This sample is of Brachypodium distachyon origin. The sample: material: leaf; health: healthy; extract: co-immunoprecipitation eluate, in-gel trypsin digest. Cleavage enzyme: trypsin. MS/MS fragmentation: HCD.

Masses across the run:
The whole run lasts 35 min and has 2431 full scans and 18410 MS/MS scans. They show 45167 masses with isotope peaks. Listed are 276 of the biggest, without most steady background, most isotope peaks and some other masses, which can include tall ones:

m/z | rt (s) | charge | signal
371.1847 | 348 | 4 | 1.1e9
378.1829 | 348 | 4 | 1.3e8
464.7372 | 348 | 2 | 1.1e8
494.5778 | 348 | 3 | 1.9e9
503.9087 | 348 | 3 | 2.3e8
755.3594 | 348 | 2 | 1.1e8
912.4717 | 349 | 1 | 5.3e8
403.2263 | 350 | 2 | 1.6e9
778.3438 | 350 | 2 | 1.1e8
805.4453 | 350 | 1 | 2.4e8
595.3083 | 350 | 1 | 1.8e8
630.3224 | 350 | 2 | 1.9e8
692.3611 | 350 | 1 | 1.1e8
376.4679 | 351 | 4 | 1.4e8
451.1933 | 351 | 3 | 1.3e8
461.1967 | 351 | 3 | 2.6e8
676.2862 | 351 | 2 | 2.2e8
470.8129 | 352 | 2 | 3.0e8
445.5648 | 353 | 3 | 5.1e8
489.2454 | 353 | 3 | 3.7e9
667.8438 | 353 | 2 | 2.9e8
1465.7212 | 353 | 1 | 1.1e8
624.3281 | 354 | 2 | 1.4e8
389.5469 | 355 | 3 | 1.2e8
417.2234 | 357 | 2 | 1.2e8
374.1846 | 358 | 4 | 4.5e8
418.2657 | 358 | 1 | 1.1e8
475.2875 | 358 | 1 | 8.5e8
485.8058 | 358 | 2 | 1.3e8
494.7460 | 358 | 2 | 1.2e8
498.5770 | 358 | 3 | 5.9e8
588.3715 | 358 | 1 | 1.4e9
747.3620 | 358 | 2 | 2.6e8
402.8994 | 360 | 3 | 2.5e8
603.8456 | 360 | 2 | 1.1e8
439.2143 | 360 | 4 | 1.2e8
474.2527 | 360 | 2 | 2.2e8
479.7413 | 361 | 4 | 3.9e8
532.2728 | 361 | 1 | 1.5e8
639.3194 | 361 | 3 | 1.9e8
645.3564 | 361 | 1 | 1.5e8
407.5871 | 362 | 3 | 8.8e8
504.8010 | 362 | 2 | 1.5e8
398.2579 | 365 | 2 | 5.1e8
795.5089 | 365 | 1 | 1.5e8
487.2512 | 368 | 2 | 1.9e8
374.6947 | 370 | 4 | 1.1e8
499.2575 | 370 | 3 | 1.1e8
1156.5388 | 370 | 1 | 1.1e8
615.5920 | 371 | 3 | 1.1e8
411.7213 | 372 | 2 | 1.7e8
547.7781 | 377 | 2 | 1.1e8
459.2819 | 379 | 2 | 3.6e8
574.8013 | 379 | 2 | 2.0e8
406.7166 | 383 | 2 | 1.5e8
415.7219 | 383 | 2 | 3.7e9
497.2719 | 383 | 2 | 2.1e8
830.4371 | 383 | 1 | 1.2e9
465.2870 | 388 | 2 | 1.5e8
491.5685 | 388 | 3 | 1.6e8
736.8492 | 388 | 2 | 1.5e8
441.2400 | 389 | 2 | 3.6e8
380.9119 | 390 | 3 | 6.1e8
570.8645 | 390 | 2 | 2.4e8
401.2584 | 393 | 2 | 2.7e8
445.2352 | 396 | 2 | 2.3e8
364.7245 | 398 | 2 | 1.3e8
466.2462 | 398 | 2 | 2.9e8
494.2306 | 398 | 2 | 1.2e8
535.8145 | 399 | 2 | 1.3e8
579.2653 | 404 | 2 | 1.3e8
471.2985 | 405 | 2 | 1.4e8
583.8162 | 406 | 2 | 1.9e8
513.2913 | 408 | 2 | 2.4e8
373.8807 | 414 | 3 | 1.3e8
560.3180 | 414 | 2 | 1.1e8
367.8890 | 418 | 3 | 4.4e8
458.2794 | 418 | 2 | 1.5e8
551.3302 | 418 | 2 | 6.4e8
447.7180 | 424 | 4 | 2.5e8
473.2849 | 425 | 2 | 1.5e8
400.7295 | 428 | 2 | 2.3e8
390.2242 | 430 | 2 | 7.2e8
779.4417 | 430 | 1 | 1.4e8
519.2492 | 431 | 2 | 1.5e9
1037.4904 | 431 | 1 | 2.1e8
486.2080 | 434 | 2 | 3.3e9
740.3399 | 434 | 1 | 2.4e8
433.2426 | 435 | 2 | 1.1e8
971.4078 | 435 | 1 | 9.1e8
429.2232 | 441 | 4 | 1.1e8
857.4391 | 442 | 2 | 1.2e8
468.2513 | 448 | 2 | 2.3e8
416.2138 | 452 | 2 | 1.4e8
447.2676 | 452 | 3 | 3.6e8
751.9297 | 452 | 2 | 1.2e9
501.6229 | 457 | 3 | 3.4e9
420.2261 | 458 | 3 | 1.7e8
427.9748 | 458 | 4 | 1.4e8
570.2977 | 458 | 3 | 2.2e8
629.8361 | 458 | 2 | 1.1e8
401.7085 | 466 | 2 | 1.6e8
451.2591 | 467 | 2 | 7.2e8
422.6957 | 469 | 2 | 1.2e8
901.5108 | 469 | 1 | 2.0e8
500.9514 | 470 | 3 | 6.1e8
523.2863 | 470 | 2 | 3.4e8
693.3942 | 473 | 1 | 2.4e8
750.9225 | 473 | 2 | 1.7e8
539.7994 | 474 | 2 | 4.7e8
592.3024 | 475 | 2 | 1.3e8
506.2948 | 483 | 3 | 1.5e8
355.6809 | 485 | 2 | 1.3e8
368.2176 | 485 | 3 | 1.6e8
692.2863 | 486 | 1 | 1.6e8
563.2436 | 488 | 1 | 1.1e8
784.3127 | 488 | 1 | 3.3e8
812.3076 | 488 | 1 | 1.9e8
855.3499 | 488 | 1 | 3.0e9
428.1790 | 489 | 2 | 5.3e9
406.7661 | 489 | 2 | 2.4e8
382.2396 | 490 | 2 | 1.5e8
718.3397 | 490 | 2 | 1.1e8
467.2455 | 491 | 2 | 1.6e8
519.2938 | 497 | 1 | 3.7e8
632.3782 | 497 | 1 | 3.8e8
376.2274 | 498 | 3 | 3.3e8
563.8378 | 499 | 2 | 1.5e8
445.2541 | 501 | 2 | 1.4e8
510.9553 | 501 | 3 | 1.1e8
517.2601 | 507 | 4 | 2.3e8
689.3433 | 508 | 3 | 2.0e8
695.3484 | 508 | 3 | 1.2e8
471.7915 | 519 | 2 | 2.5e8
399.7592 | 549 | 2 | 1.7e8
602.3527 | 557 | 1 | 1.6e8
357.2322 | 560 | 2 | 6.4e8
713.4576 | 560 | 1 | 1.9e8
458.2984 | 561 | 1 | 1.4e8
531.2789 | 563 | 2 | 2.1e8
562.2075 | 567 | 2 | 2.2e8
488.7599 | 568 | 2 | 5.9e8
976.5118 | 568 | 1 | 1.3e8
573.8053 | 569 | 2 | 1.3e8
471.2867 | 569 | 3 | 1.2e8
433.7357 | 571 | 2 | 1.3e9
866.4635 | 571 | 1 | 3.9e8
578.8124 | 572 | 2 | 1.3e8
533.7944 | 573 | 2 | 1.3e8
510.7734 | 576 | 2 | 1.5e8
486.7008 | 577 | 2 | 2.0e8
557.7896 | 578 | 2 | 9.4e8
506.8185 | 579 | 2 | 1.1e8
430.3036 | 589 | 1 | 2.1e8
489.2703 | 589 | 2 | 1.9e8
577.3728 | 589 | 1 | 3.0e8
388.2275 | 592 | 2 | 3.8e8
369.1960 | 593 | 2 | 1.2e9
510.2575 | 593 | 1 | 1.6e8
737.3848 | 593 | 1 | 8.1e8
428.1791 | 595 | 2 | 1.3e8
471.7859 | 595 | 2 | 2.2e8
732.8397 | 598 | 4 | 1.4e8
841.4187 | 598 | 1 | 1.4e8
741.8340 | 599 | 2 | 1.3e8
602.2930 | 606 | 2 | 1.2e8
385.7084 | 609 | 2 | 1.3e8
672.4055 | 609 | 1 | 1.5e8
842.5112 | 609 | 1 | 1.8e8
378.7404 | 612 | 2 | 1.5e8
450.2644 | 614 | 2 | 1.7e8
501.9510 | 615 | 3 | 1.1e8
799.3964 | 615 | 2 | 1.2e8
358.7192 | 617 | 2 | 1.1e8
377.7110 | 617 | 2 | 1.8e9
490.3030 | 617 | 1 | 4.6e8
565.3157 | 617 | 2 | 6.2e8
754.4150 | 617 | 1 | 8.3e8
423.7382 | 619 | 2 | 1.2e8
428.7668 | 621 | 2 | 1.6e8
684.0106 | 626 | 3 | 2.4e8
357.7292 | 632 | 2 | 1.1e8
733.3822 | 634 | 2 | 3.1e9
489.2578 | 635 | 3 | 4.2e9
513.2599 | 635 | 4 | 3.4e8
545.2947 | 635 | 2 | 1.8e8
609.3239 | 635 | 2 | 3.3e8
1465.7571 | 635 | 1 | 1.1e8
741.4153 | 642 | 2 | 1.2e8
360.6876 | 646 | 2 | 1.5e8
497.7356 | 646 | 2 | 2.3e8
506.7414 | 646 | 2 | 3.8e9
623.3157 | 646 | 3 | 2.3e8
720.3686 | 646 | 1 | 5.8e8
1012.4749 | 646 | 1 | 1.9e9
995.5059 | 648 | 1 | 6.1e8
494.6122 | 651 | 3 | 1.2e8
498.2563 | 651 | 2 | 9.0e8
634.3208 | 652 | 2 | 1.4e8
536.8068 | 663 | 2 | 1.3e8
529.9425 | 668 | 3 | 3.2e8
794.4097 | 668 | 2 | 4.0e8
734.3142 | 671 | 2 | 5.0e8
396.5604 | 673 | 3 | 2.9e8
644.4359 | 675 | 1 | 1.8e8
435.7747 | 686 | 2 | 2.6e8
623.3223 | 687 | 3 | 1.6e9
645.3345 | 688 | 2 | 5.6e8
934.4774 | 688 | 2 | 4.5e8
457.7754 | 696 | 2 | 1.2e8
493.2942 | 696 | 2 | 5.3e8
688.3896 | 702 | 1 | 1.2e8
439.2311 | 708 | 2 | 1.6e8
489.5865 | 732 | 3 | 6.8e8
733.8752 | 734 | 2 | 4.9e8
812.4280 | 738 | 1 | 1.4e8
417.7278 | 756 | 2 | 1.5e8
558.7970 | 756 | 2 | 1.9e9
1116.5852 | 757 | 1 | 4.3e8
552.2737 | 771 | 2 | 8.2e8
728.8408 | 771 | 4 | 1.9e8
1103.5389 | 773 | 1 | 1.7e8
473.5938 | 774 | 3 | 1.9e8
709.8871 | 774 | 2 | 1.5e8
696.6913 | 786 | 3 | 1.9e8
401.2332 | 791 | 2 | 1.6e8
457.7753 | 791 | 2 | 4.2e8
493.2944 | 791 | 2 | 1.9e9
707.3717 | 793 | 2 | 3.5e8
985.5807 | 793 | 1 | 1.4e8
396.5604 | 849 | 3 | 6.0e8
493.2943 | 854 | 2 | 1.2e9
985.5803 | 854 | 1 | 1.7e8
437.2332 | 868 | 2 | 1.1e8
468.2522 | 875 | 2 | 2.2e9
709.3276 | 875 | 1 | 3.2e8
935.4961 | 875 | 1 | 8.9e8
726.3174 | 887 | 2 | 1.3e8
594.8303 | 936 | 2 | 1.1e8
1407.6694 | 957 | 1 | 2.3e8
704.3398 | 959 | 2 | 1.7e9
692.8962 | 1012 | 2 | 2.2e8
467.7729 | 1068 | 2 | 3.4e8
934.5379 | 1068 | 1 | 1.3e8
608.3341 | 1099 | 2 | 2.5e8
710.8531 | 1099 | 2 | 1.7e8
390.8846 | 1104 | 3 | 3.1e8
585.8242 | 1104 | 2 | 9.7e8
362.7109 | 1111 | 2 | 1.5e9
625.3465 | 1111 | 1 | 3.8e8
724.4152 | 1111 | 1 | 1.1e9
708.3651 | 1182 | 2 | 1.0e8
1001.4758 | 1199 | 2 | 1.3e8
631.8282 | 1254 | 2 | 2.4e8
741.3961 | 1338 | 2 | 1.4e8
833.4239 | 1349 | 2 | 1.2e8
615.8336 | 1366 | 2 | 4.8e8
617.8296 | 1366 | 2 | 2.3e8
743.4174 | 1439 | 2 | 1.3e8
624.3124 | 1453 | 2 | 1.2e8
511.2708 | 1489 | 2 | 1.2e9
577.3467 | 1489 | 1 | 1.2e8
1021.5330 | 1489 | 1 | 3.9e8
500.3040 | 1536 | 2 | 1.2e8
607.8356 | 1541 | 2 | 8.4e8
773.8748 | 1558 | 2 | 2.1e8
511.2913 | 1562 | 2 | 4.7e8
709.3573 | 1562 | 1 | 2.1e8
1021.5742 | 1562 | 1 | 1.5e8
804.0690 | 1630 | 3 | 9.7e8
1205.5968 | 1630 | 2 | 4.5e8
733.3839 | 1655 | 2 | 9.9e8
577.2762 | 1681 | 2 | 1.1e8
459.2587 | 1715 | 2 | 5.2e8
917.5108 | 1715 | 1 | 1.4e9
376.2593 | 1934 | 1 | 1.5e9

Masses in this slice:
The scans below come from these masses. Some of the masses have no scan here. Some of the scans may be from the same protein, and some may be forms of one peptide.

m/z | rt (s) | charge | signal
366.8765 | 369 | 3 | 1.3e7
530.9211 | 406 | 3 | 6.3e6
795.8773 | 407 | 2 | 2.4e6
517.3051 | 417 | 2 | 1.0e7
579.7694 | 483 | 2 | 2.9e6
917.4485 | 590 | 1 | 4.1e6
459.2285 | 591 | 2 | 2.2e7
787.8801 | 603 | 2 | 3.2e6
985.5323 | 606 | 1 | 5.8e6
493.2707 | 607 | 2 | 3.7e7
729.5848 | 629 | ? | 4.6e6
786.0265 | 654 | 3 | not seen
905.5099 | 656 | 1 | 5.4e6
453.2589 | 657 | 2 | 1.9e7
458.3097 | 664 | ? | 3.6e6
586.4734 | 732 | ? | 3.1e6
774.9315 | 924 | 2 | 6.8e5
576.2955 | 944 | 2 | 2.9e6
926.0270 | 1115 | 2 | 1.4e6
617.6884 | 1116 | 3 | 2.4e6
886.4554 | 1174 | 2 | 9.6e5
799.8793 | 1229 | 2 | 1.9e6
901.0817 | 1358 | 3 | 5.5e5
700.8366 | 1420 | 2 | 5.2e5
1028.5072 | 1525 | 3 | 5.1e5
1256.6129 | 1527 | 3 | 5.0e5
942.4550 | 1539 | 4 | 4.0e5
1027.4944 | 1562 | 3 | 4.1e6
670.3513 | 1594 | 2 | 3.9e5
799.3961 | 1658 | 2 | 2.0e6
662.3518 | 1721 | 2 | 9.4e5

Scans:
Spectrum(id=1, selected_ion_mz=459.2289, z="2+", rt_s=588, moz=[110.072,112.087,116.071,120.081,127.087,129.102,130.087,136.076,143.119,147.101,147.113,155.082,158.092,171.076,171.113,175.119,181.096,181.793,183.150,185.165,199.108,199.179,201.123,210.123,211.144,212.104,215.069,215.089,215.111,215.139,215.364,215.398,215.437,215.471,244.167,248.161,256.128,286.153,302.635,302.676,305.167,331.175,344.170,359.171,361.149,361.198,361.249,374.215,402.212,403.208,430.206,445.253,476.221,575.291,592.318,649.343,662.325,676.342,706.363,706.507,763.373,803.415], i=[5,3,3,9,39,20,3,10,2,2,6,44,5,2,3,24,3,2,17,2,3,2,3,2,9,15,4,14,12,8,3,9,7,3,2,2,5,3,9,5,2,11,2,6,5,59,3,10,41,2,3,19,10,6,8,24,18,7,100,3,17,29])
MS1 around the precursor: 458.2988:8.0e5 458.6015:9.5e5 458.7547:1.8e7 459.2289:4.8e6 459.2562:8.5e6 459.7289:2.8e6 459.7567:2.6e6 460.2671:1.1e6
Suggested sequence: GPTSVDWR, probability 99%
Marked peaks: 175.119 -> y1 | 361.198 -> y2 | 476.221 -> y3 | 575.291 -> y4 | 662.325 -> y5 | 763.373 -> y6 | 155.082 -> b2 | 256.128 -> b3 | 158.092 -> y1-NH3 | 344.170 -> y2-NH3 | 127.087 -> a2 | 112.087 -> imm(R-NH3)

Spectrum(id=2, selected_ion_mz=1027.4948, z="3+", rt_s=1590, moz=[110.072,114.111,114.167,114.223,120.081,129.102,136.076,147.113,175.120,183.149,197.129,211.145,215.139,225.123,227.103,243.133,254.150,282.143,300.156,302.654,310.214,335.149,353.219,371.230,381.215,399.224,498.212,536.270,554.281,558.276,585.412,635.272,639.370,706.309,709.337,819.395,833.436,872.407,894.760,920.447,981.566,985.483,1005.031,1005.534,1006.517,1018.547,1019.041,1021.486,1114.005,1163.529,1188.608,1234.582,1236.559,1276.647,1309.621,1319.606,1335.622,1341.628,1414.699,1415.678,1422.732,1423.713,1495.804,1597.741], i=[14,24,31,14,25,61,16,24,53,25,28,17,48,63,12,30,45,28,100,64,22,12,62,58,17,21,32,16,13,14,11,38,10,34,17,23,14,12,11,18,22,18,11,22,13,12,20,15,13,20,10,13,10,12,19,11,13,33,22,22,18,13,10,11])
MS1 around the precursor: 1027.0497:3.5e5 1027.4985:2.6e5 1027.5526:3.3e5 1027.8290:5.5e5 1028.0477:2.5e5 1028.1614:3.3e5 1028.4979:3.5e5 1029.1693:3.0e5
Suggested sequence: unassigned

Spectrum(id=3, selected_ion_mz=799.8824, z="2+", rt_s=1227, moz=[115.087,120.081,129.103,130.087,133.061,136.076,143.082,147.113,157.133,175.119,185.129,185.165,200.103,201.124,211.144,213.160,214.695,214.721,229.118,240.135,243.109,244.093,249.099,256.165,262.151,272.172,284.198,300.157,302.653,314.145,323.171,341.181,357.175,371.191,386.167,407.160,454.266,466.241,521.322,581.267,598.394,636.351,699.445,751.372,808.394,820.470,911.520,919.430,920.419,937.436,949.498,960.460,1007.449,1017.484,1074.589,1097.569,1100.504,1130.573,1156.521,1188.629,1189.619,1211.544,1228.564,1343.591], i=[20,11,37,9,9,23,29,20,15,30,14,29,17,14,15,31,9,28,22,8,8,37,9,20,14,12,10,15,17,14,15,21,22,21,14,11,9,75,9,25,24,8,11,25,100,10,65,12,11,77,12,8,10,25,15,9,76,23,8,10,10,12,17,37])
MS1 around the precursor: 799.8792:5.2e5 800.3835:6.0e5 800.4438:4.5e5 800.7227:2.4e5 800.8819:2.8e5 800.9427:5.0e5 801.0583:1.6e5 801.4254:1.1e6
Suggested sequence: AAIDQYEGGLDGFSR, probability 99%
Marked peaks: 175.119 -> y1 | 262.151 -> y2 | 466.241 -> y4 | 581.267 -> y5 | 751.372 -> y7 | 808.394 -> y8 | 937.436 -> y9 | 1100.504 -> y10 | 1228.564 -> y11 | 1343.591 -> y12 | 143.082 -> b2 | 256.165 -> b3 | 371.191 -> b4 | 919.430 -> y9-H2O | 920.419 -> y9-NH3 | 1211.544 -> y11-NH3 | 115.087 -> a2 | 157.133 -> int AI-CO | 185.129 -> int AI | 201.124 -> int ID-CO | 229.118 -> int ID | 244.093 -> int DQ | 300.157 -> int AID | 357.175 -> int IDQ | 120.081 -> imm(F) | 136.076 -> imm(Y)

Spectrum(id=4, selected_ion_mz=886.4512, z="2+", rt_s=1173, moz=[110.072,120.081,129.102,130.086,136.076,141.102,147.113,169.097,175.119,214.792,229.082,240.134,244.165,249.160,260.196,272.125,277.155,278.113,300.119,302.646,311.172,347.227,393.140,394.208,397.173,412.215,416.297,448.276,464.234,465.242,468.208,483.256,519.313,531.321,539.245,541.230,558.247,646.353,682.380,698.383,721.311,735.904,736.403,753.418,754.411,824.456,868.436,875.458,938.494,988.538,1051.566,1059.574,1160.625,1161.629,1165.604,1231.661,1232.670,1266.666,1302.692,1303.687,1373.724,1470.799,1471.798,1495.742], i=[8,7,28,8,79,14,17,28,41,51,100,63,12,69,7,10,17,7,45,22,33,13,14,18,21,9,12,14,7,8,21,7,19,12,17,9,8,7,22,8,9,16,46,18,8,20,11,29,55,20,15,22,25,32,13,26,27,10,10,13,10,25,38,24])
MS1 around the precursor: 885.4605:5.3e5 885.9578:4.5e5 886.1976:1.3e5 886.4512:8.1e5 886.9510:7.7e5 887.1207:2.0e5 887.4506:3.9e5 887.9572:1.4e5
Suggested sequence: IYGGDTNINAAYATSLK, probability 99%
Marked peaks: 147.113 -> y1 | 260.196 -> y2 | 347.227 -> y3 | 448.276 -> y4 | 519.313 -> y5 | 682.380 -> y6 | 753.418 -> y7 | 824.456 -> y8 | 938.494 -> y9 | 1051.566 -> y10 | 1165.604 -> y11 | 1266.666 -> y12 | 1495.742 -> y15 | 277.155 -> b2 | 721.311 -> b7 | 129.102 -> y1-H2O | 130.086 -> y1-NH3 | 249.160 -> a2 | 278.113 -> int YGG | 393.140 -> int YGGD | 136.076 -> imm(Y)

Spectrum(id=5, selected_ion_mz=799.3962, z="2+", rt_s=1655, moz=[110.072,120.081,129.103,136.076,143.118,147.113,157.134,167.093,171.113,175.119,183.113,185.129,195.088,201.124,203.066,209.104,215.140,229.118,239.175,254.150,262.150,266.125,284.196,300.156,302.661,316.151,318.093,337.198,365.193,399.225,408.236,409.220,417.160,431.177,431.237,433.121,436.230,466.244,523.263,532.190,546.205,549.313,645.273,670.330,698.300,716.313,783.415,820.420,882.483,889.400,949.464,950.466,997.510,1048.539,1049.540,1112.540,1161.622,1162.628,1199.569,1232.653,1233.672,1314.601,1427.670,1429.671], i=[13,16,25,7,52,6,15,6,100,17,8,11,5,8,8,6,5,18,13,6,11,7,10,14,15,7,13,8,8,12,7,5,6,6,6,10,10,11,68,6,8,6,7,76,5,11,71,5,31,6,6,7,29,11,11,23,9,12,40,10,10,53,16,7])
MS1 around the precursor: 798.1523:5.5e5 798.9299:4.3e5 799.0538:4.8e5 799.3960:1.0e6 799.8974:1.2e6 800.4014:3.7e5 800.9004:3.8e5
Suggested sequence: VALDSDDVLFGGFSR, probability 99%
Marked peaks: 175.119 -> y1 | 262.150 -> y2 | 409.220 -> y3 | 466.244 -> y4 | 523.263 -> y5 | 670.330 -> y6 | 783.415 -> y7 | 882.483 -> y8 | 997.510 -> y9 | 1112.540 -> y10 | 1199.569 -> y11 | 1314.601 -> y12 | 1427.670 -> y13 | 171.113 -> b2 | 284.196 -> b3 | 399.225 -> b4 | 716.313 -> b7 | 698.300 -> b7-H2O | 143.118 -> a2 | 157.134 -> int AL-CO | 185.129 -> int AL | 201.124 -> int LD-CO | 203.066 -> int DS | 229.118 -> int LD | 300.156 -> int ALD | 316.151 -> int LDS | 318.093 -> int DSD | 417.160 -> int SDDV | 431.177 -> int LDSD | 433.121 -> int DSDD | 120.081 -> imm(F)

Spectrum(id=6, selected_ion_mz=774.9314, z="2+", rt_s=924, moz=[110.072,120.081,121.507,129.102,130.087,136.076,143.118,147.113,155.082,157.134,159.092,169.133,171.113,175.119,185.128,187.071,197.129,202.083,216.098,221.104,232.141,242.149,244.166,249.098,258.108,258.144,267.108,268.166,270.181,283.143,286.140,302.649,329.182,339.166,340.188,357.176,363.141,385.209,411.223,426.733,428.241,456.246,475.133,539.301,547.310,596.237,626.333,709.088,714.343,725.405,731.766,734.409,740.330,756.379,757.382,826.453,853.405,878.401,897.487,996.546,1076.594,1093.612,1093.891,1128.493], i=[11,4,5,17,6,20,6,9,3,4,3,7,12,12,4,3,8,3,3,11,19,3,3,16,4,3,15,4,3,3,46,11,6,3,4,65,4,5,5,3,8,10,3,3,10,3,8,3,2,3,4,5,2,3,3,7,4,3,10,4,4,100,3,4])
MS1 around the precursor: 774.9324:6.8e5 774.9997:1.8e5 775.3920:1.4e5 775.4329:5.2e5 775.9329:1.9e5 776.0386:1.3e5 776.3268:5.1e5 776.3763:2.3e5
Suggested sequence: ADVAVPVATVSGVHAR, probability 99%
Marked peaks: 175.119 -> y1 | 539.301 -> y5 | 626.333 -> y6 | 725.405 -> y7 | 826.453 -> y8 | 897.487 -> y9 | 1093.612 -> y11 | 547.310 -> y11++ | 187.071 -> b2 | 286.140 -> b3 | 357.176 -> b4 | 456.246 -> b5 | 1076.594 -> y11-NH3 | 339.166 -> b4-H2O | 258.144 -> a3 | 329.182 -> a4 | 143.118 -> int VA-CO | 169.133 -> int VP-CO | 171.113 -> int VA | 197.129 -> int VP | 268.166 -> int AVP | 270.181 -> int VAV | 385.209 -> int DVAV | 110.072 -> imm(H)

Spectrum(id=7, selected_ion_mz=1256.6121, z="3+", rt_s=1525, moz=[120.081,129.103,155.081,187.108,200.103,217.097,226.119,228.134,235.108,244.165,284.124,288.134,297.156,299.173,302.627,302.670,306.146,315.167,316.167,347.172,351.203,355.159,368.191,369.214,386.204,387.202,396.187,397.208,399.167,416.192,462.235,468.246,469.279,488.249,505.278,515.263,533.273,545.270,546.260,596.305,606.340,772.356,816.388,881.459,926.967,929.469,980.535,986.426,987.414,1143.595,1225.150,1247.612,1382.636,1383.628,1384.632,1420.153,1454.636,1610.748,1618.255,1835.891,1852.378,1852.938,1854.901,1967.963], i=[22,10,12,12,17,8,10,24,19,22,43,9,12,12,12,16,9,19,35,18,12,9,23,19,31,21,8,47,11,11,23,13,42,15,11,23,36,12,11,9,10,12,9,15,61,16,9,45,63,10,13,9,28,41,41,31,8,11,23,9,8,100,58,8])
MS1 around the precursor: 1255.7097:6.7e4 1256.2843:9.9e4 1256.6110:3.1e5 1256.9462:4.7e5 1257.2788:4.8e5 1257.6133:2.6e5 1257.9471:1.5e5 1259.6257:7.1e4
Suggested sequence: FSVQAPGEIPYN(deam)GIYYDPPEEEKYVFQHPQPK, probability 85%
Marked peaks: 244.165 -> y2 | 469.279 -> y4 | 606.340 -> y5 | 881.459 -> y7 | 980.535 -> y8 | 1143.595 -> y9 | 1852.938 -> y15 | 926.967 -> y15++ | 1967.963 -> y16 | 1420.153 -> y23++ | 1618.255 -> y27++ | 235.108 -> b2 | 462.235 -> b4 | 533.273 -> b5 | 816.388 -> b8 | 929.469 -> b9 | 129.103 -> y1-H2O | 1835.891 -> y15-NH3 | 217.097 -> b2-H2O | 316.167 -> b3-H2O | 515.263 -> b5-H2O | 505.278 -> a5 | 226.119 -> int APG | 284.124 -> int PGE | 297.156 -> int QAP | 299.173 -> int VQA | 315.167 -> int SVQ | 355.159 -> int APGE | 386.204 -> int SVQA | 397.208 -> int PGEI | 546.260 -> int PYN(deam)GI | 120.081 -> imm(F)

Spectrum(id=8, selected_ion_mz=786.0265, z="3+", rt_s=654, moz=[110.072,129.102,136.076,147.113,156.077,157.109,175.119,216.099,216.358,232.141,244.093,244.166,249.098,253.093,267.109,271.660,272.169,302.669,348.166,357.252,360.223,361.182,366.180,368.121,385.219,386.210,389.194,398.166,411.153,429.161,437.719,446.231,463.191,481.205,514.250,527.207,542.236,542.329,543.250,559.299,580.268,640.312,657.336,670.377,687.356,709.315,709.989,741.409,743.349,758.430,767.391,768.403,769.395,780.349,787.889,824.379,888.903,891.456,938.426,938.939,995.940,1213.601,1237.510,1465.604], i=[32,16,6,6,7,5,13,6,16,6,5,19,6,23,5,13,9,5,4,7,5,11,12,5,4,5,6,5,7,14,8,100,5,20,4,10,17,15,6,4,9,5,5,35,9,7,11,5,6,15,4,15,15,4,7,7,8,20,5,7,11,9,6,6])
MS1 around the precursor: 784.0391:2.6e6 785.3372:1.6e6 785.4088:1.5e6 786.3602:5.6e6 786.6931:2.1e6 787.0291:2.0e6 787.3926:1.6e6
Suggested sequence: LDHDVEYFTTEDPHDNRPR, probability 99%
Marked peaks: 175.119 -> y1 | 272.169 -> y2 | 271.660 -> y4++ | 657.336 -> y5 | 891.456 -> y7 | 446.231 -> y7++ | 824.379 -> y13++ | 888.903 -> y14++ | 938.426 -> y15++ | 995.940 -> y16++ | 709.989 -> y17+++ | 366.180 -> b3 | 481.205 -> b4 | 580.268 -> b5 | 709.315 -> b6 | 1465.604 -> b12 | 157.109 -> y1-H2O | 640.312 -> y5-NH3 | 389.194 -> y6-NH3++ | 437.719 -> y7-NH3++ | 348.166 -> b3-H2O | 463.191 -> b4-H2O | 780.349 -> p-NH3+++ | 253.093 -> int DH | 368.121 -> int DHD | 110.072 -> imm(H) | 136.076 -> imm(Y)

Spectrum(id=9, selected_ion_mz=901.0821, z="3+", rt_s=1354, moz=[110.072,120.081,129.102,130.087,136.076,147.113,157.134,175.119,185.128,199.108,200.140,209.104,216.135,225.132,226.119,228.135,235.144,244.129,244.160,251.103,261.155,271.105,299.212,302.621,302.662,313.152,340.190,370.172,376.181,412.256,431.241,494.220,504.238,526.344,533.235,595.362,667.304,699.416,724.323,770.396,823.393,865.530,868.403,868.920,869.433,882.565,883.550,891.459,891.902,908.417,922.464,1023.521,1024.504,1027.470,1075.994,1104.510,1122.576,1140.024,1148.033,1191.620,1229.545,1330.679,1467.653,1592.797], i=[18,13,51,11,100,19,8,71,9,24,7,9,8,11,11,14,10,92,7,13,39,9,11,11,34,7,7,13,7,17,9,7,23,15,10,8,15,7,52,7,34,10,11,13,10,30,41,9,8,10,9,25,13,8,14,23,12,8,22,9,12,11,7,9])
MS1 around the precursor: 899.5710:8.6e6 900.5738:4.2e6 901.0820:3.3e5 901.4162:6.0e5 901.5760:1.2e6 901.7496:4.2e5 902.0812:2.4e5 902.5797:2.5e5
Suggested sequence: SGVYSGPC(cam)TAEFDHAVTVVGYGADNK, probability 99%
Marked peaks: 147.113 -> y1 | 261.155 -> y2 | 376.181 -> y3 | 504.238 -> y5 | 667.304 -> y6 | 724.323 -> y7 | 823.393 -> y8 | 922.464 -> y9 | 1023.521 -> y10 | 1122.576 -> y11 | 1330.679 -> y13 | 1592.797 -> y15 | 1027.470 -> y19++ | 1075.994 -> y20++ | 1104.510 -> y21++ | 1148.033 -> y22++ | 1229.545 -> y23++ | 244.129 -> b3 | 494.220 -> b5 | 129.102 -> y1-H2O | 130.087 -> y1-NH3 | 226.119 -> b3-H2O | 533.235 -> b6-H2O | 216.135 -> a3 | 209.104 -> int HA | 251.103 -> int YS | 110.072 -> imm(H) | 120.081 -> imm(F) | 136.076 -> imm(Y)

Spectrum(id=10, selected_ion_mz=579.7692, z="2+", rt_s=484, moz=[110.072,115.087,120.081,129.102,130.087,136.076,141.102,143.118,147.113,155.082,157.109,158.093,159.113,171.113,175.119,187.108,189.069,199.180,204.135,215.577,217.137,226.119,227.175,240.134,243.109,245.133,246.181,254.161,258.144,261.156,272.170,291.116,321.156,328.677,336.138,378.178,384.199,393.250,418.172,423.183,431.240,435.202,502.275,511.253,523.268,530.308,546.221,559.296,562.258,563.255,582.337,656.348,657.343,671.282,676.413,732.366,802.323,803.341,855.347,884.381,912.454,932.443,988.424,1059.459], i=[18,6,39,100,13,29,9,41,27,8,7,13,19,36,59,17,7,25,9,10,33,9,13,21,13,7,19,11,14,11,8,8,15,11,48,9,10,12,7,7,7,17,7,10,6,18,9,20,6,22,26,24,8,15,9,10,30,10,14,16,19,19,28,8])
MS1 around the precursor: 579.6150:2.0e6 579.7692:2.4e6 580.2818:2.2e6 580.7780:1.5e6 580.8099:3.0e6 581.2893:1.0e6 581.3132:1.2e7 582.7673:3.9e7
Suggested sequence: VASVMC(cam)SYNK, probability 99%
Marked peaks: 147.113 -> y1 | 261.156 -> y2 | 511.253 -> y4 | 671.282 -> y5 | 802.323 -> y6 | 988.424 -> y8 | 1059.459 -> y9 | 171.113 -> b2 | 258.144 -> b3 | 129.102 -> y1-H2O | 130.087 -> y1-NH3 | 240.134 -> b3-H2O | 143.118 -> a2 | 136.076 -> imm(Y)

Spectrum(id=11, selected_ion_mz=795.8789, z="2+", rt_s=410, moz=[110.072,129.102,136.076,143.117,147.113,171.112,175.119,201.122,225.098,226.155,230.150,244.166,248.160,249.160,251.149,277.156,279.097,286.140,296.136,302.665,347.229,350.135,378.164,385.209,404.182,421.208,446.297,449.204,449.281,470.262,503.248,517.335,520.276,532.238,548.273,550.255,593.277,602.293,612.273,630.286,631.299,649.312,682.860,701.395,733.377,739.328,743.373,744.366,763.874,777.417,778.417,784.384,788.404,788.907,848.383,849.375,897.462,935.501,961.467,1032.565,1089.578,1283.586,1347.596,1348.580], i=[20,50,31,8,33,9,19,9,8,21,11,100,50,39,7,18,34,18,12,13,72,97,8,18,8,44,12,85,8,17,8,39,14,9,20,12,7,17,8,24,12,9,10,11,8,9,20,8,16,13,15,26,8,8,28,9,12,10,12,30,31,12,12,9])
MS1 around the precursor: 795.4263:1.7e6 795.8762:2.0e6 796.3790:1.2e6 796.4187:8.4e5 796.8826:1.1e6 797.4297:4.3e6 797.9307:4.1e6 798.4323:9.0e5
Suggested sequence: IYESHIGM(ox)SSPEPK, probability 99%
Marked peaks: 147.113 -> y1 | 244.166 -> y2 | 470.262 -> y4 | 848.383 -> y8 | 961.467 -> y9 | 593.277 -> y11++ | 739.328 -> y13++ | 277.156 -> b2 | 630.286 -> b5 | 743.373 -> b6 | 1347.596 -> b12 | 129.102 -> y1-H2O | 226.155 -> y2-H2O | 784.384 -> y8-CH4SO | 897.462 -> y9-CH4SO | 612.273 -> b5-H2O | 1283.586 -> b12-CH4SO | 249.160 -> a2 | 602.293 -> a5 | 763.874 -> p-CH4SO++ | 110.072 -> imm(H) | 136.076 -> imm(Y)

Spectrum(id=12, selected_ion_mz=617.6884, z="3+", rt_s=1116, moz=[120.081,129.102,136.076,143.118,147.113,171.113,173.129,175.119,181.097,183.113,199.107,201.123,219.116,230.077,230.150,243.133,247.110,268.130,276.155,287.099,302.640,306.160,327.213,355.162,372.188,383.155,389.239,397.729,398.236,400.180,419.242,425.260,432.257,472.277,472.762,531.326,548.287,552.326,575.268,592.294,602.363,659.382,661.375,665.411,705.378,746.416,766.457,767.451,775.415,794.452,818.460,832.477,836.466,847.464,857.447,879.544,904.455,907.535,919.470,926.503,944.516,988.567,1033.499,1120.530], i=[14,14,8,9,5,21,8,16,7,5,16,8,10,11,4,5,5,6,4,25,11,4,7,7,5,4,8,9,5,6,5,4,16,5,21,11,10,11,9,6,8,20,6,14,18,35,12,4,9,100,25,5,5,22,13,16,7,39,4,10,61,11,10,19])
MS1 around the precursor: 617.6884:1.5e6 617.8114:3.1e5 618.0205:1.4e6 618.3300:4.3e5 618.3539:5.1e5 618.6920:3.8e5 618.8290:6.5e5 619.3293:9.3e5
Suggested sequence: VARPGAIEIPTSGAVTVGR, probability 99%
Marked peaks: 175.119 -> y1 | 432.257 -> y4 | 531.326 -> y5 | 602.363 -> y6 | 659.382 -> y7 | 746.416 -> y8 | 847.464 -> y9 | 944.516 -> y10 | 472.762 -> y10++ | 171.113 -> b2 | 327.213 -> b3 | 552.326 -> b6 | 665.411 -> b7 | 794.452 -> b8 | 397.729 -> b8++ | 907.535 -> b9 | 926.503 -> y10-H2O | 143.118 -> a2 | 766.457 -> a8 | 879.544 -> a9 | 173.129 -> int VT-CO | 181.097 -> int PT-H2O | 183.113 -> int VT-H2O | 199.107 -> int PT | 201.123 -> int VT | 243.133 -> int IE

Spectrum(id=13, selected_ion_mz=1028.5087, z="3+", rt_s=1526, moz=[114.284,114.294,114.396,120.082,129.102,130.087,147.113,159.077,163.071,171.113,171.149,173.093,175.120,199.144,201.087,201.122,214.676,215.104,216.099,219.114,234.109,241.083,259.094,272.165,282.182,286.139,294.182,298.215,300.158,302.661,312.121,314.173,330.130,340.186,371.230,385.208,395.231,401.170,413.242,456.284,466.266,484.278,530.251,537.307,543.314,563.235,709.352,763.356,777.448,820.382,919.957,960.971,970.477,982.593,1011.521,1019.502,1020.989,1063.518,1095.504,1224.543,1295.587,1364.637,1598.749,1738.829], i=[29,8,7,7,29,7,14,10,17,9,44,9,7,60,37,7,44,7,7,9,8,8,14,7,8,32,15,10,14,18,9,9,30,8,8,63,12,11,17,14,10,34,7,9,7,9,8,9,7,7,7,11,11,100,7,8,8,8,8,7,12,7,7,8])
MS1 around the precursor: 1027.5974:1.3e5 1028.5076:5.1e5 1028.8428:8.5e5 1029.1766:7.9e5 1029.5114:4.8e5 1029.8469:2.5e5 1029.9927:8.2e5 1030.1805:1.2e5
Suggested sequence: VVVDAPPVTAAGDEQEEAKSEVVTVAEEASG, probability 90%
Marked peaks: 163.071 -> y2 | 234.109 -> y3 | 563.235 -> y6 | 763.356 -> y8 | 199.144 -> b2 | 298.215 -> b3 | 413.242 -> b4 | 484.278 -> b5 | 777.448 -> b8 | 216.099 -> y3-H2O | 395.231 -> b4-H2O | 466.266 -> b5-H2O | 171.149 -> a2 | 456.284 -> a5 | 286.139 -> int VDA | 294.182 -> int PPV | 300.158 -> int VAE | 312.121 -> int EEA-H2O | 314.173 -> int VVD | 330.130 -> int EEA | 371.230 -> int VTVA | 385.208 -> int VVDA | 401.170 -> int AEEA | 537.307 -> int PPVTAA

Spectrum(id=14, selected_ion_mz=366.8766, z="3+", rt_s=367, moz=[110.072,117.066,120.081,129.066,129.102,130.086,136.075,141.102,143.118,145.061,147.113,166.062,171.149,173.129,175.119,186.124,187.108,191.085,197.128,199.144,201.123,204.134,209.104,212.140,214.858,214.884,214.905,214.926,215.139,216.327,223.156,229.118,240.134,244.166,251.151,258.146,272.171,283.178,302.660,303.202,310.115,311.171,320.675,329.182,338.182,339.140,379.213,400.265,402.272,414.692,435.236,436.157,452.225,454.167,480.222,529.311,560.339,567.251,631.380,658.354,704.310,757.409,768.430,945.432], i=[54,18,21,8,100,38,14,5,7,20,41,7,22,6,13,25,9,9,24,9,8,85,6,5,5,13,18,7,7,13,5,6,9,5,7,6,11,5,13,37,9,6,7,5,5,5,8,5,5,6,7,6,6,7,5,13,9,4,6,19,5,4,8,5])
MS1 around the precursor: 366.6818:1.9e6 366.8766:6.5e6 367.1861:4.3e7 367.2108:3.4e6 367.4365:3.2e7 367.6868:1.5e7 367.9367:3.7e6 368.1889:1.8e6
Suggested sequence: ELVVEEKPR, probability 90%
Marked peaks: 175.119 -> y1 | 272.171 -> y2 | 400.265 -> y3 | 529.311 -> y4 | 658.354 -> y5 | 757.409 -> y6 | 379.213 -> y6++ | 320.675 -> y5-H2O++ | 215.139 -> a2
Likely also present: MSGGDHIHAGTVVGK [z=4] - 147.113 -> y1 | 204.134 -> y2 | 303.202 -> y3 | 402.272 -> y4 | 560.339 -> y6 | 631.380 -> y7

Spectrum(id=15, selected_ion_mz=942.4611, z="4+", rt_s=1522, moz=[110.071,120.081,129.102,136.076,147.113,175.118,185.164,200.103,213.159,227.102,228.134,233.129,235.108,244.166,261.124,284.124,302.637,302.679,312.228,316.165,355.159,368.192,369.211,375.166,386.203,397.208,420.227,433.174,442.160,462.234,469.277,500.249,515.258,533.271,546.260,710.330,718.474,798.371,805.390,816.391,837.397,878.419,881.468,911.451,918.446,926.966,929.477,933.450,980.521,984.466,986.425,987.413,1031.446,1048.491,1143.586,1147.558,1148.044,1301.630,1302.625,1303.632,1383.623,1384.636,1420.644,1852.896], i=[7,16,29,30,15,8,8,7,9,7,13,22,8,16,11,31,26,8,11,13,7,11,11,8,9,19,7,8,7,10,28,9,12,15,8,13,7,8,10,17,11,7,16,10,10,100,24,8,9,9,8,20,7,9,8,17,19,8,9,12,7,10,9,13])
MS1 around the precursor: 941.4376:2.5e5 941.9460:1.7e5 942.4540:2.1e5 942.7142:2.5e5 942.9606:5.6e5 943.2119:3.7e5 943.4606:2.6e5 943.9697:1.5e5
Compared with scan 7, this peptide measures about 1.00 Da lighter. The peaks in common include that scan's b8, b9, y2, y4, y7, y8, y9 and y15++.
Suggested sequence: FSVQAPGEIPYNGIYYDPPEEEKYVFQHPQPK, probability 90%
Marked peaks: 147.113 -> y1 | 244.166 -> y2 | 469.277 -> y4 | 881.468 -> y7 | 980.521 -> y8 | 1143.586 -> y9 | 1852.896 -> y15 | 926.966 -> y15++ | 984.466 -> y16++ | 1147.558 -> y18++ | 235.108 -> b2 | 462.234 -> b4 | 533.271 -> b5 | 816.391 -> b8 | 929.477 -> b9 | 1303.632 -> b12 | 129.102 -> y1-H2O | 918.446 -> y15-NH3++ | 316.165 -> b3-H2O | 515.258 -> b5-H2O | 798.371 -> b8-H2O | 911.451 -> b9-H2O | 200.103 -> int QA | 227.102 -> int PE | 228.134 -> int VQ | 233.129 -> int PY-CO | 261.124 -> int PY | 284.124 -> int PGE | 355.159 -> int APGE | 375.166 -> int PYN | 386.203 -> int SVQA | 397.208 -> int PGEI | 442.160 -> int YYD | 710.330 -> int PPEEEK | 110.071 -> imm(H) | 120.081 -> imm(F) | 136.076 -> imm(Y)

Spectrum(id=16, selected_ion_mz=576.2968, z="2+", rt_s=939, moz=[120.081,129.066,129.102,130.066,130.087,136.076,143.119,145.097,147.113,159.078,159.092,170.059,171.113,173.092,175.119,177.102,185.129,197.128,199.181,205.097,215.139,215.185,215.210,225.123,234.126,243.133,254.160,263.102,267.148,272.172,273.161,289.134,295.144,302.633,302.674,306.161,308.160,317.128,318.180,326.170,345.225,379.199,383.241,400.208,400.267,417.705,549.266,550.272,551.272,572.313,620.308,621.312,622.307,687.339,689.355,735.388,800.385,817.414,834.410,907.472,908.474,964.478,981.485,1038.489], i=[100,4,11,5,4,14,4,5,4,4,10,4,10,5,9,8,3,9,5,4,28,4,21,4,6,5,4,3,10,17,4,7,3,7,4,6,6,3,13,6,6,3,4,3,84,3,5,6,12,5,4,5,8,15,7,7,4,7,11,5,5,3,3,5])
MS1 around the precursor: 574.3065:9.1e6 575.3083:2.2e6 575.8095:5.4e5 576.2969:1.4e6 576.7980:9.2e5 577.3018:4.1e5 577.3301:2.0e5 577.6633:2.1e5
Suggested sequence: LGFFDGDPRK, probability 99%
Marked peaks: 147.113 -> y1 | 400.267 -> y3 | 572.313 -> y5 | 687.339 -> y6 | 834.410 -> y7 | 417.705 -> y7++ | 981.485 -> y8 | 1038.489 -> y9 | 171.113 -> b2 | 318.180 -> b3 | 129.102 -> y1-H2O | 130.087 -> y1-NH3 | 383.241 -> y3-NH3 | 143.119 -> a2 | 177.102 -> int GF-CO | 205.097 -> int GF | 254.160 -> int PR | 263.102 -> int FD | 267.148 -> int FF-CO | 295.144 -> int FF | 120.081 -> imm(F)

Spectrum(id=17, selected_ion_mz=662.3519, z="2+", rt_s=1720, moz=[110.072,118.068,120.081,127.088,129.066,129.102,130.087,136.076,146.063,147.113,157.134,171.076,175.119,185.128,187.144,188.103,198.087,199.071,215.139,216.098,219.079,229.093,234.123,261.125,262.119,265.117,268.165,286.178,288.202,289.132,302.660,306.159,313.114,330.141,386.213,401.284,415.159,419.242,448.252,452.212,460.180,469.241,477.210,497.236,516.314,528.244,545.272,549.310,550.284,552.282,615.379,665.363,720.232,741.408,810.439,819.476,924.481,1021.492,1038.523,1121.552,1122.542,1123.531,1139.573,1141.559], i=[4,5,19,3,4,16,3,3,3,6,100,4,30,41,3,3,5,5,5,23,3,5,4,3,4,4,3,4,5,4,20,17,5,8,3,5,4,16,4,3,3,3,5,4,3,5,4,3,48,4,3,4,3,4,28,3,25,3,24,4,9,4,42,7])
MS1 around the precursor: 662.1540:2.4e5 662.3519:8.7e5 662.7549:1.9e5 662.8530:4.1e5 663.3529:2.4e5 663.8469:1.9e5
Suggested sequence: AITNNFIMLMR, probability 99%
Marked peaks: 175.119 -> y1 | 306.159 -> y2 | 419.242 -> y3 | 550.284 -> y4 | 810.439 -> y6 | 924.481 -> y7 | 1038.523 -> y8 | 1139.573 -> y9 | 185.128 -> b2 | 286.178 -> b3 | 289.132 -> y2-NH3 | 1021.492 -> y8-NH3 | 1121.552 -> y9-H2O | 1122.542 -> y9-NH3 | 268.165 -> b3-H2O | 497.236 -> b5-NH3 | 157.134 -> a2 | 187.144 -> int IT-CO | 188.103 -> int TN-CO | 198.087 -> int TN-H2O | 215.139 -> int IT | 216.098 -> int TN | 229.093 -> int NN | 234.123 -> int NF-CO | 262.119 -> int NF | 330.141 -> int TNN | 477.210 -> int TNNF | 120.081 -> imm(F)

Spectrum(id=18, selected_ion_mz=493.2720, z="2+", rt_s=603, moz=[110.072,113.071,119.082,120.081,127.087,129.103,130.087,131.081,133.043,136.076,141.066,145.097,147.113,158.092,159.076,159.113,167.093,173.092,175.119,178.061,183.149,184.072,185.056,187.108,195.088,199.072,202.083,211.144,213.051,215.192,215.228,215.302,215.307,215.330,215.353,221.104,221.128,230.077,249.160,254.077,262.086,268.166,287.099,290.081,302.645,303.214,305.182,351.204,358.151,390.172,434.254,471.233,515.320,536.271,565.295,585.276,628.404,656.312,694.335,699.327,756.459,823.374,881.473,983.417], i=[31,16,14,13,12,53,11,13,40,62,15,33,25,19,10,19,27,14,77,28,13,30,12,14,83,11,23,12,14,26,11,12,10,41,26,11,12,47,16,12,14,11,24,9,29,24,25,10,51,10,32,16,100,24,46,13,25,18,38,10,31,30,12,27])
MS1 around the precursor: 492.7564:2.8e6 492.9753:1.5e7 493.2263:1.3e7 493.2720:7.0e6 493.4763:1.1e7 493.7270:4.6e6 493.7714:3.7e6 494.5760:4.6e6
Suggested sequence: NDGALPLSAK, probability 99%
Marked peaks: 147.113 -> y1 | 305.182 -> y3 | 515.320 -> y5 | 628.404 -> y6 | 756.459 -> y8 | 230.077 -> b2 | 287.099 -> b3 | 129.103 -> y1-H2O | 130.087 -> y1-NH3 | 249.160 -> y5-H2O++ | 213.051 -> b2-NH3 | 202.083 -> a2

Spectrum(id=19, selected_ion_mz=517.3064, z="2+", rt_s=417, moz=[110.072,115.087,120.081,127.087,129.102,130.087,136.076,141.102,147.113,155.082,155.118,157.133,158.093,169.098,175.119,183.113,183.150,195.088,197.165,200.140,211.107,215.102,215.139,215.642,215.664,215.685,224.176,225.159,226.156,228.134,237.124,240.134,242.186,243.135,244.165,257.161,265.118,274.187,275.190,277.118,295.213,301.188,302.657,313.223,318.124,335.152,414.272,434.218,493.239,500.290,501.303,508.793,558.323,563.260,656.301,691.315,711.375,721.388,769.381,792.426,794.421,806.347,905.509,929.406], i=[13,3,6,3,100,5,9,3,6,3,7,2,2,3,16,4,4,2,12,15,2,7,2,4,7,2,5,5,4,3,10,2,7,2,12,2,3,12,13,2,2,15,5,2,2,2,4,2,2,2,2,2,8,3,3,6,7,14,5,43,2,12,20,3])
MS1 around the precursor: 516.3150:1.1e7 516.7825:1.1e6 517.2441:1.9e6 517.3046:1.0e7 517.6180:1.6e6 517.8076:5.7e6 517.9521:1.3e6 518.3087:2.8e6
Suggested sequence: KLAYGSLGPK, probability 99%
Marked peaks: 147.113 -> y1 | 244.165 -> y2 | 301.188 -> y3 | 414.272 -> y4 | 501.303 -> y5 | 558.323 -> y6 | 721.388 -> y7 | 792.426 -> y8 | 905.509 -> y9 | 242.186 -> b2 | 313.223 -> b3 | 129.102 -> y1-H2O | 130.087 -> y1-NH3 | 226.156 -> y2-H2O | 224.176 -> b2-H2O | 225.159 -> b2-NH3 | 295.213 -> b3-H2O | 508.793 -> p-NH3++ | 136.076 -> imm(Y)

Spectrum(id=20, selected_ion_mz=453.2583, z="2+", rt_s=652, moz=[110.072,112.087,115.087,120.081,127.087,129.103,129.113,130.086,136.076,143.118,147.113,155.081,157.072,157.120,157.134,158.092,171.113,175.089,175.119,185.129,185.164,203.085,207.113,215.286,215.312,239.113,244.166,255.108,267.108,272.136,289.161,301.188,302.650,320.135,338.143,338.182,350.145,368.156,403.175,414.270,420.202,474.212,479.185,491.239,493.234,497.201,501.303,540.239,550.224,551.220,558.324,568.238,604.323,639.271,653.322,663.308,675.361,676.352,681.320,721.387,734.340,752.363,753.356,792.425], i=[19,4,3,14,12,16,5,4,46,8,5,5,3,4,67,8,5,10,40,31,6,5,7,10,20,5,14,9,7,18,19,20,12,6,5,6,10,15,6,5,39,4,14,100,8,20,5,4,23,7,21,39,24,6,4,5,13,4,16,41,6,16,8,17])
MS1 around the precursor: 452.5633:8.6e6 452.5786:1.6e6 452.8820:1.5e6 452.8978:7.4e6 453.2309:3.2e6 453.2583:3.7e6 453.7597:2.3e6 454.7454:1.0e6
Compared with scan 19, this peptide measures about 128.10 Da lighter. Recurring here: scan 19's y1, y2, y3, y4, y5, y6, y7 and y8. Shifted by that mass: that scan's b3 to 185.129 (b2 here).
Suggested sequence: LAYGSLGPK, probability 99%
Marked peaks: 147.113 -> y1 | 244.166 -> y2 | 301.188 -> y3 | 414.270 -> y4 | 501.303 -> y5 | 558.324 -> y6 | 721.387 -> y7 | 792.425 -> y8 | 185.129 -> b2 | 129.103 -> y1-H2O | 130.086 -> y1-NH3 | 157.134 -> a2 | 136.076 -> imm(Y)

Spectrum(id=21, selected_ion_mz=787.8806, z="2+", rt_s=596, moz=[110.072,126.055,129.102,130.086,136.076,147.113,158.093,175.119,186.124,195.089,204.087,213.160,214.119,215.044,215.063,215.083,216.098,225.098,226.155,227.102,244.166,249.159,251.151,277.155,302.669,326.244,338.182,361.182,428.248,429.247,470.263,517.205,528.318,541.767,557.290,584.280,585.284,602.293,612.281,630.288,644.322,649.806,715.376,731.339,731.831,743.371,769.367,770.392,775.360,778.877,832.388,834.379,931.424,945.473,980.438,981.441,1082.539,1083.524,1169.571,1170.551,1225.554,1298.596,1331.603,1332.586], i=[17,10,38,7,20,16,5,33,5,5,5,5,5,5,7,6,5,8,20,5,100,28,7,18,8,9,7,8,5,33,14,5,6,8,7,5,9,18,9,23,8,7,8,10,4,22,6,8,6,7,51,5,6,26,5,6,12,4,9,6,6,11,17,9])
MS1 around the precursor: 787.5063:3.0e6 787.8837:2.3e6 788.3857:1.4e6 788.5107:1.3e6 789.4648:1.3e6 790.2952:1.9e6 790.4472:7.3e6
Relative to scan 11, this peptide measures about 16.00 Da lighter. Shared peaks include scan 11's b2, b5, b6, y1, y2 and y4. Moved by the same mass, divided by the ion's charge: scan 11's b12 to 1331.603, y8 to 832.388, y9 to 945.473, y11++ to 585.284, y13++ to 731.339.
Suggested sequence: IYESHIGMSSPEPK, probability 99%
Marked peaks: 147.113 -> y1 | 244.166 -> y2 | 470.263 -> y4 | 557.290 -> y5 | 644.322 -> y6 | 775.360 -> y7 | 832.388 -> y8 | 945.473 -> y9 | 1082.539 -> y10 | 541.767 -> y10++ | 1169.571 -> y11 | 585.284 -> y11++ | 1298.596 -> y12 | 649.806 -> y12++ | 731.339 -> y13++ | 277.155 -> b2 | 630.288 -> b5 | 743.371 -> b6 | 931.424 -> b8 | 1331.603 -> b12 | 129.102 -> y1-H2O | 130.086 -> y1-NH3 | 226.155 -> y2-H2O | 612.281 -> b5-H2O | 249.159 -> a2 | 602.293 -> a5 | 715.376 -> a6 | 778.877 -> p-H2O++ | 225.098 -> int SH | 227.102 -> int PE | 251.151 -> int HI | 338.182 -> int SHI | 517.205 -> int YESH | 110.072 -> imm(H) | 136.076 -> imm(Y)

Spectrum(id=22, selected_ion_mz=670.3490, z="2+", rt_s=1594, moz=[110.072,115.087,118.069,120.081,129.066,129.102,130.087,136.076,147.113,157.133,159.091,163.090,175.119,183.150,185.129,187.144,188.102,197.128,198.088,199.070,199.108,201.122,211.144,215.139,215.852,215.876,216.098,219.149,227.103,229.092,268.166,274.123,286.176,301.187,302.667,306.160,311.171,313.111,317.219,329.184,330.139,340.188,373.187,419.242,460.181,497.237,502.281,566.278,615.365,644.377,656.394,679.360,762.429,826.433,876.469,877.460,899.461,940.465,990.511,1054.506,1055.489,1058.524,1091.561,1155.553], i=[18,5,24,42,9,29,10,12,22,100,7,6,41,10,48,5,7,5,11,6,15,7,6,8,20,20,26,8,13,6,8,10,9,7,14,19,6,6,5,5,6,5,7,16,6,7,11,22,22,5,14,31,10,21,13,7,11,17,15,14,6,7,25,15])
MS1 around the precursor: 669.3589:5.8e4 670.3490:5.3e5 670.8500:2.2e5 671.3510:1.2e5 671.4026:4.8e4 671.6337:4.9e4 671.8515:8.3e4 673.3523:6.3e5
Compared with scan 17, this peptide measures about 15.99 Da heavier. The peaks in common include that scan's b2, b3, y1, y2 and y3. Moved by the same mass: scan 17's y4 to 566.278, y6 to 826.433, y7 to 940.465, y8 to 1054.506, y9 to 1155.553.
Suggested sequence: AITNNFIM(ox)LMR, probability 98%
Marked peaks: 175.119 -> y1 | 306.160 -> y2 | 419.242 -> y3 | 566.278 -> y4 | 679.360 -> y5 | 340.188 -> y5++ | 826.433 -> y6 | 940.465 -> y7 | 1054.506 -> y8 | 1155.553 -> y9 | 185.129 -> b2 | 286.176 -> b3 | 502.281 -> y4-CH4SO | 615.365 -> y5-CH4SO | 762.429 -> y6-CH4SO | 876.469 -> y7-CH4SO | 990.511 -> y8-CH4SO | 1091.561 -> y9-CH4SO | 268.166 -> b3-H2O | 497.237 -> b5-NH3 | 157.133 -> a2 | 187.144 -> int IT-CO | 188.102 -> int TN-CO | 197.128 -> int IT-H2O | 198.088 -> int TN-H2O | 215.139 -> int IT | 216.098 -> int TN | 229.092 -> int NN | 311.171 -> int ITN-H2O | 329.184 -> int ITN | 330.139 -> int TNN | 120.081 -> imm(F)

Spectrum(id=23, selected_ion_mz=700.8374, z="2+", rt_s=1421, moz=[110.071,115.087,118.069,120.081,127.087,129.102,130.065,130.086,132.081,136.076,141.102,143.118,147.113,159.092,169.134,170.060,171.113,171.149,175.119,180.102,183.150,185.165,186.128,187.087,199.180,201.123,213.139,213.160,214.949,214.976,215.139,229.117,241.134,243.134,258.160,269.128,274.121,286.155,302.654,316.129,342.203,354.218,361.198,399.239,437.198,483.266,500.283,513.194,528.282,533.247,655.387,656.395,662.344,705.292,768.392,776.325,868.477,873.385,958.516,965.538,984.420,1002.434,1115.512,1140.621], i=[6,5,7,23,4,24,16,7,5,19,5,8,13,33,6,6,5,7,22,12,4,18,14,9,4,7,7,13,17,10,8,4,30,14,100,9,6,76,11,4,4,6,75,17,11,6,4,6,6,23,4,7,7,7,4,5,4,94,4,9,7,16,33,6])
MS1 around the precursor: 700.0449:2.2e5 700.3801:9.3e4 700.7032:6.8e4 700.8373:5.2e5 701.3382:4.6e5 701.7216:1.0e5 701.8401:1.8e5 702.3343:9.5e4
Suggested sequence: WVLEPAGDGDWR, probability 99%
Marked peaks: 175.119 -> y1 | 361.198 -> y2 | 533.247 -> y4 | 705.292 -> y6 | 873.385 -> y8 | 437.198 -> y8++ | 1002.434 -> y9 | 1115.512 -> y10 | 286.155 -> b2 | 399.239 -> b3 | 528.282 -> b4 | 984.420 -> y9-H2O | 258.160 -> a2 | 185.165 -> int VL-CO | 213.160 -> int VL | 215.139 -> int LE-CO | 243.134 -> int LE | 342.203 -> int VLE | 513.194 -> int PAGDGD | 159.092 -> imm(W)

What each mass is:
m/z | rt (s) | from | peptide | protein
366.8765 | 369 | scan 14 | ELVVEEKPR | 1,4-alpha-glucan branching enzyme (A0A0Q3I8Q1)
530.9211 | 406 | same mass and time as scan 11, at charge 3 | IYESHIGM(ox)SSPEPK | 1,4-alpha-glucan branching enzyme (A0A0Q3I8Q1)
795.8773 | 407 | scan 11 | IYESHIGM(ox)SSPEPK | 1,4-alpha-glucan branching enzyme (A0A0Q3I8Q1)
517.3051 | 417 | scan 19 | KLAYGSLGPK | Fibronectin type III-like domain-containing protein (A0A0Q3EAL0)
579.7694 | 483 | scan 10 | VASVMC(cam)SYNK | Fibronectin type III-like domain-containing protein (A0A0Q3EAL0)
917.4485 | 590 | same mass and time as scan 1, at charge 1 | GPTSVDWR | Cysteine proteinase (I1GSS7)
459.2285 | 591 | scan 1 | GPTSVDWR | Cysteine proteinase (I1GSS7)
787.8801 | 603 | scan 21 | IYESHIGMSSPEPK | 1,4-alpha-glucan branching enzyme (A0A0Q3I8Q1)
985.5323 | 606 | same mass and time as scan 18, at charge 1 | NDGALPLSAK | Fibronectin type III-like domain-containing protein (A0A0Q3EAL0)
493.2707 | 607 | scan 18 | NDGALPLSAK | Fibronectin type III-like domain-containing protein (A0A0Q3EAL0)
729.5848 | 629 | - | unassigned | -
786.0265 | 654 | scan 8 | LDHDVEYFTTEDPHDNRPR | 1,4-alpha-glucan branching enzyme (A0A0Q3I8Q1)
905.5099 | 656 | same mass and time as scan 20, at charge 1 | LAYGSLGPK | Fibronectin type III-like domain-containing protein (A0A0Q3EAL0)
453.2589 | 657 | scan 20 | LAYGSLGPK | Fibronectin type III-like domain-containing protein (A0A0Q3EAL0)
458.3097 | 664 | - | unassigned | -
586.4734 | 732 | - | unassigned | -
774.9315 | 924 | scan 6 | ADVAVPVATVSGVHAR | FHA domain-containing protein (I1INP0)
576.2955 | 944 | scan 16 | LGFFDGDPRK | Fibronectin type III-like domain-containing protein (A0A0Q3EAL0)
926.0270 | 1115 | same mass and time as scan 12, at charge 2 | VARPGAIEIPTSGAVTVGR | FHA domain-containing protein (I1INP0)
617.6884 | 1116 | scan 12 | VARPGAIEIPTSGAVTVGR | FHA domain-containing protein (I1INP0)
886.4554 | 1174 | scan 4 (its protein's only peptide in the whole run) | IYGGDTNINAAYATSLK | Peroxidase (A0A0Q3KU45) (rests on one peptide)
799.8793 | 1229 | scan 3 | AAIDQYEGGLDGFSR | 1,4-alpha-glucan branching enzyme (A0A0Q3I8Q1)
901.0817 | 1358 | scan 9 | SGVYSGPC(cam)TAEFDHAVTVVGYGADNK | Cysteine proteinase (I1GSS7)
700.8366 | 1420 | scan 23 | WVLEPAGDGDWR | FHA domain-containing protein (I1INP0)
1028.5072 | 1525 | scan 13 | VVVDAPPVTAAGDEQEEAKSEVVTVAEEASG | FHA domain-containing protein (I1INP0)
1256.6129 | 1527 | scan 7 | FSVQAPGEIPYN(deam)GIYYDPPEEEKYVFQHPQPK | 1,4-alpha-glucan branching enzyme (A0A0Q3I8Q1)
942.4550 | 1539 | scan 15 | FSVQAPGEIPYNGIYYDPPEEEKYVFQHPQPK | 1,4-alpha-glucan branching enzyme (A0A0Q3I8Q1)
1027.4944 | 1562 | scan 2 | unassigned | -
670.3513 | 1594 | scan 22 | AITNNFIM(ox)LMR | Fibronectin type III-like domain-containing protein (A0A0Q3EAL0)
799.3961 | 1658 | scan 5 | VALDSDDVLFGGFSR | 1,4-alpha-glucan branching enzyme (A0A0Q3I8Q1)
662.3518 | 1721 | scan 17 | AITNNFIMLMR | Fibronectin type III-like domain-containing protein (A0A0Q3EAL0)

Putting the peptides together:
- Scans 1 and 9: 2 peptides of Cysteine proteinase (LOC100824662, I1GSS7). These scans cover residues 143-150 and 288-313 of its 358 residues.
- Scans 3, 5, 7, 8, 11, 14, 15 and 21: 6 peptides of 1,4-alpha-glucan branching enzyme (LOC100831694, A0A0Q3I8Q1). These scans cover residues 134-142, 179-193, 283-314, 321-334 and 780-813 of its 831 residues.
- Scans 6, 12, 13 and 23: 4 peptides of FHA domain-containing protein (LOC100835270, I1INP0). These scans cover residues 81-92, 98-116, 121-136 and 192-222 of its 222 residues.
- Scans 10, 16, 17, 18, 19, 20 and 22: 6 peptides of Fibronectin type III-like domain-containing protein (LOC100820868, A0A0Q3EAL0). These scans cover residues 262-271, 359-388 and 412-421 of its 774 residues.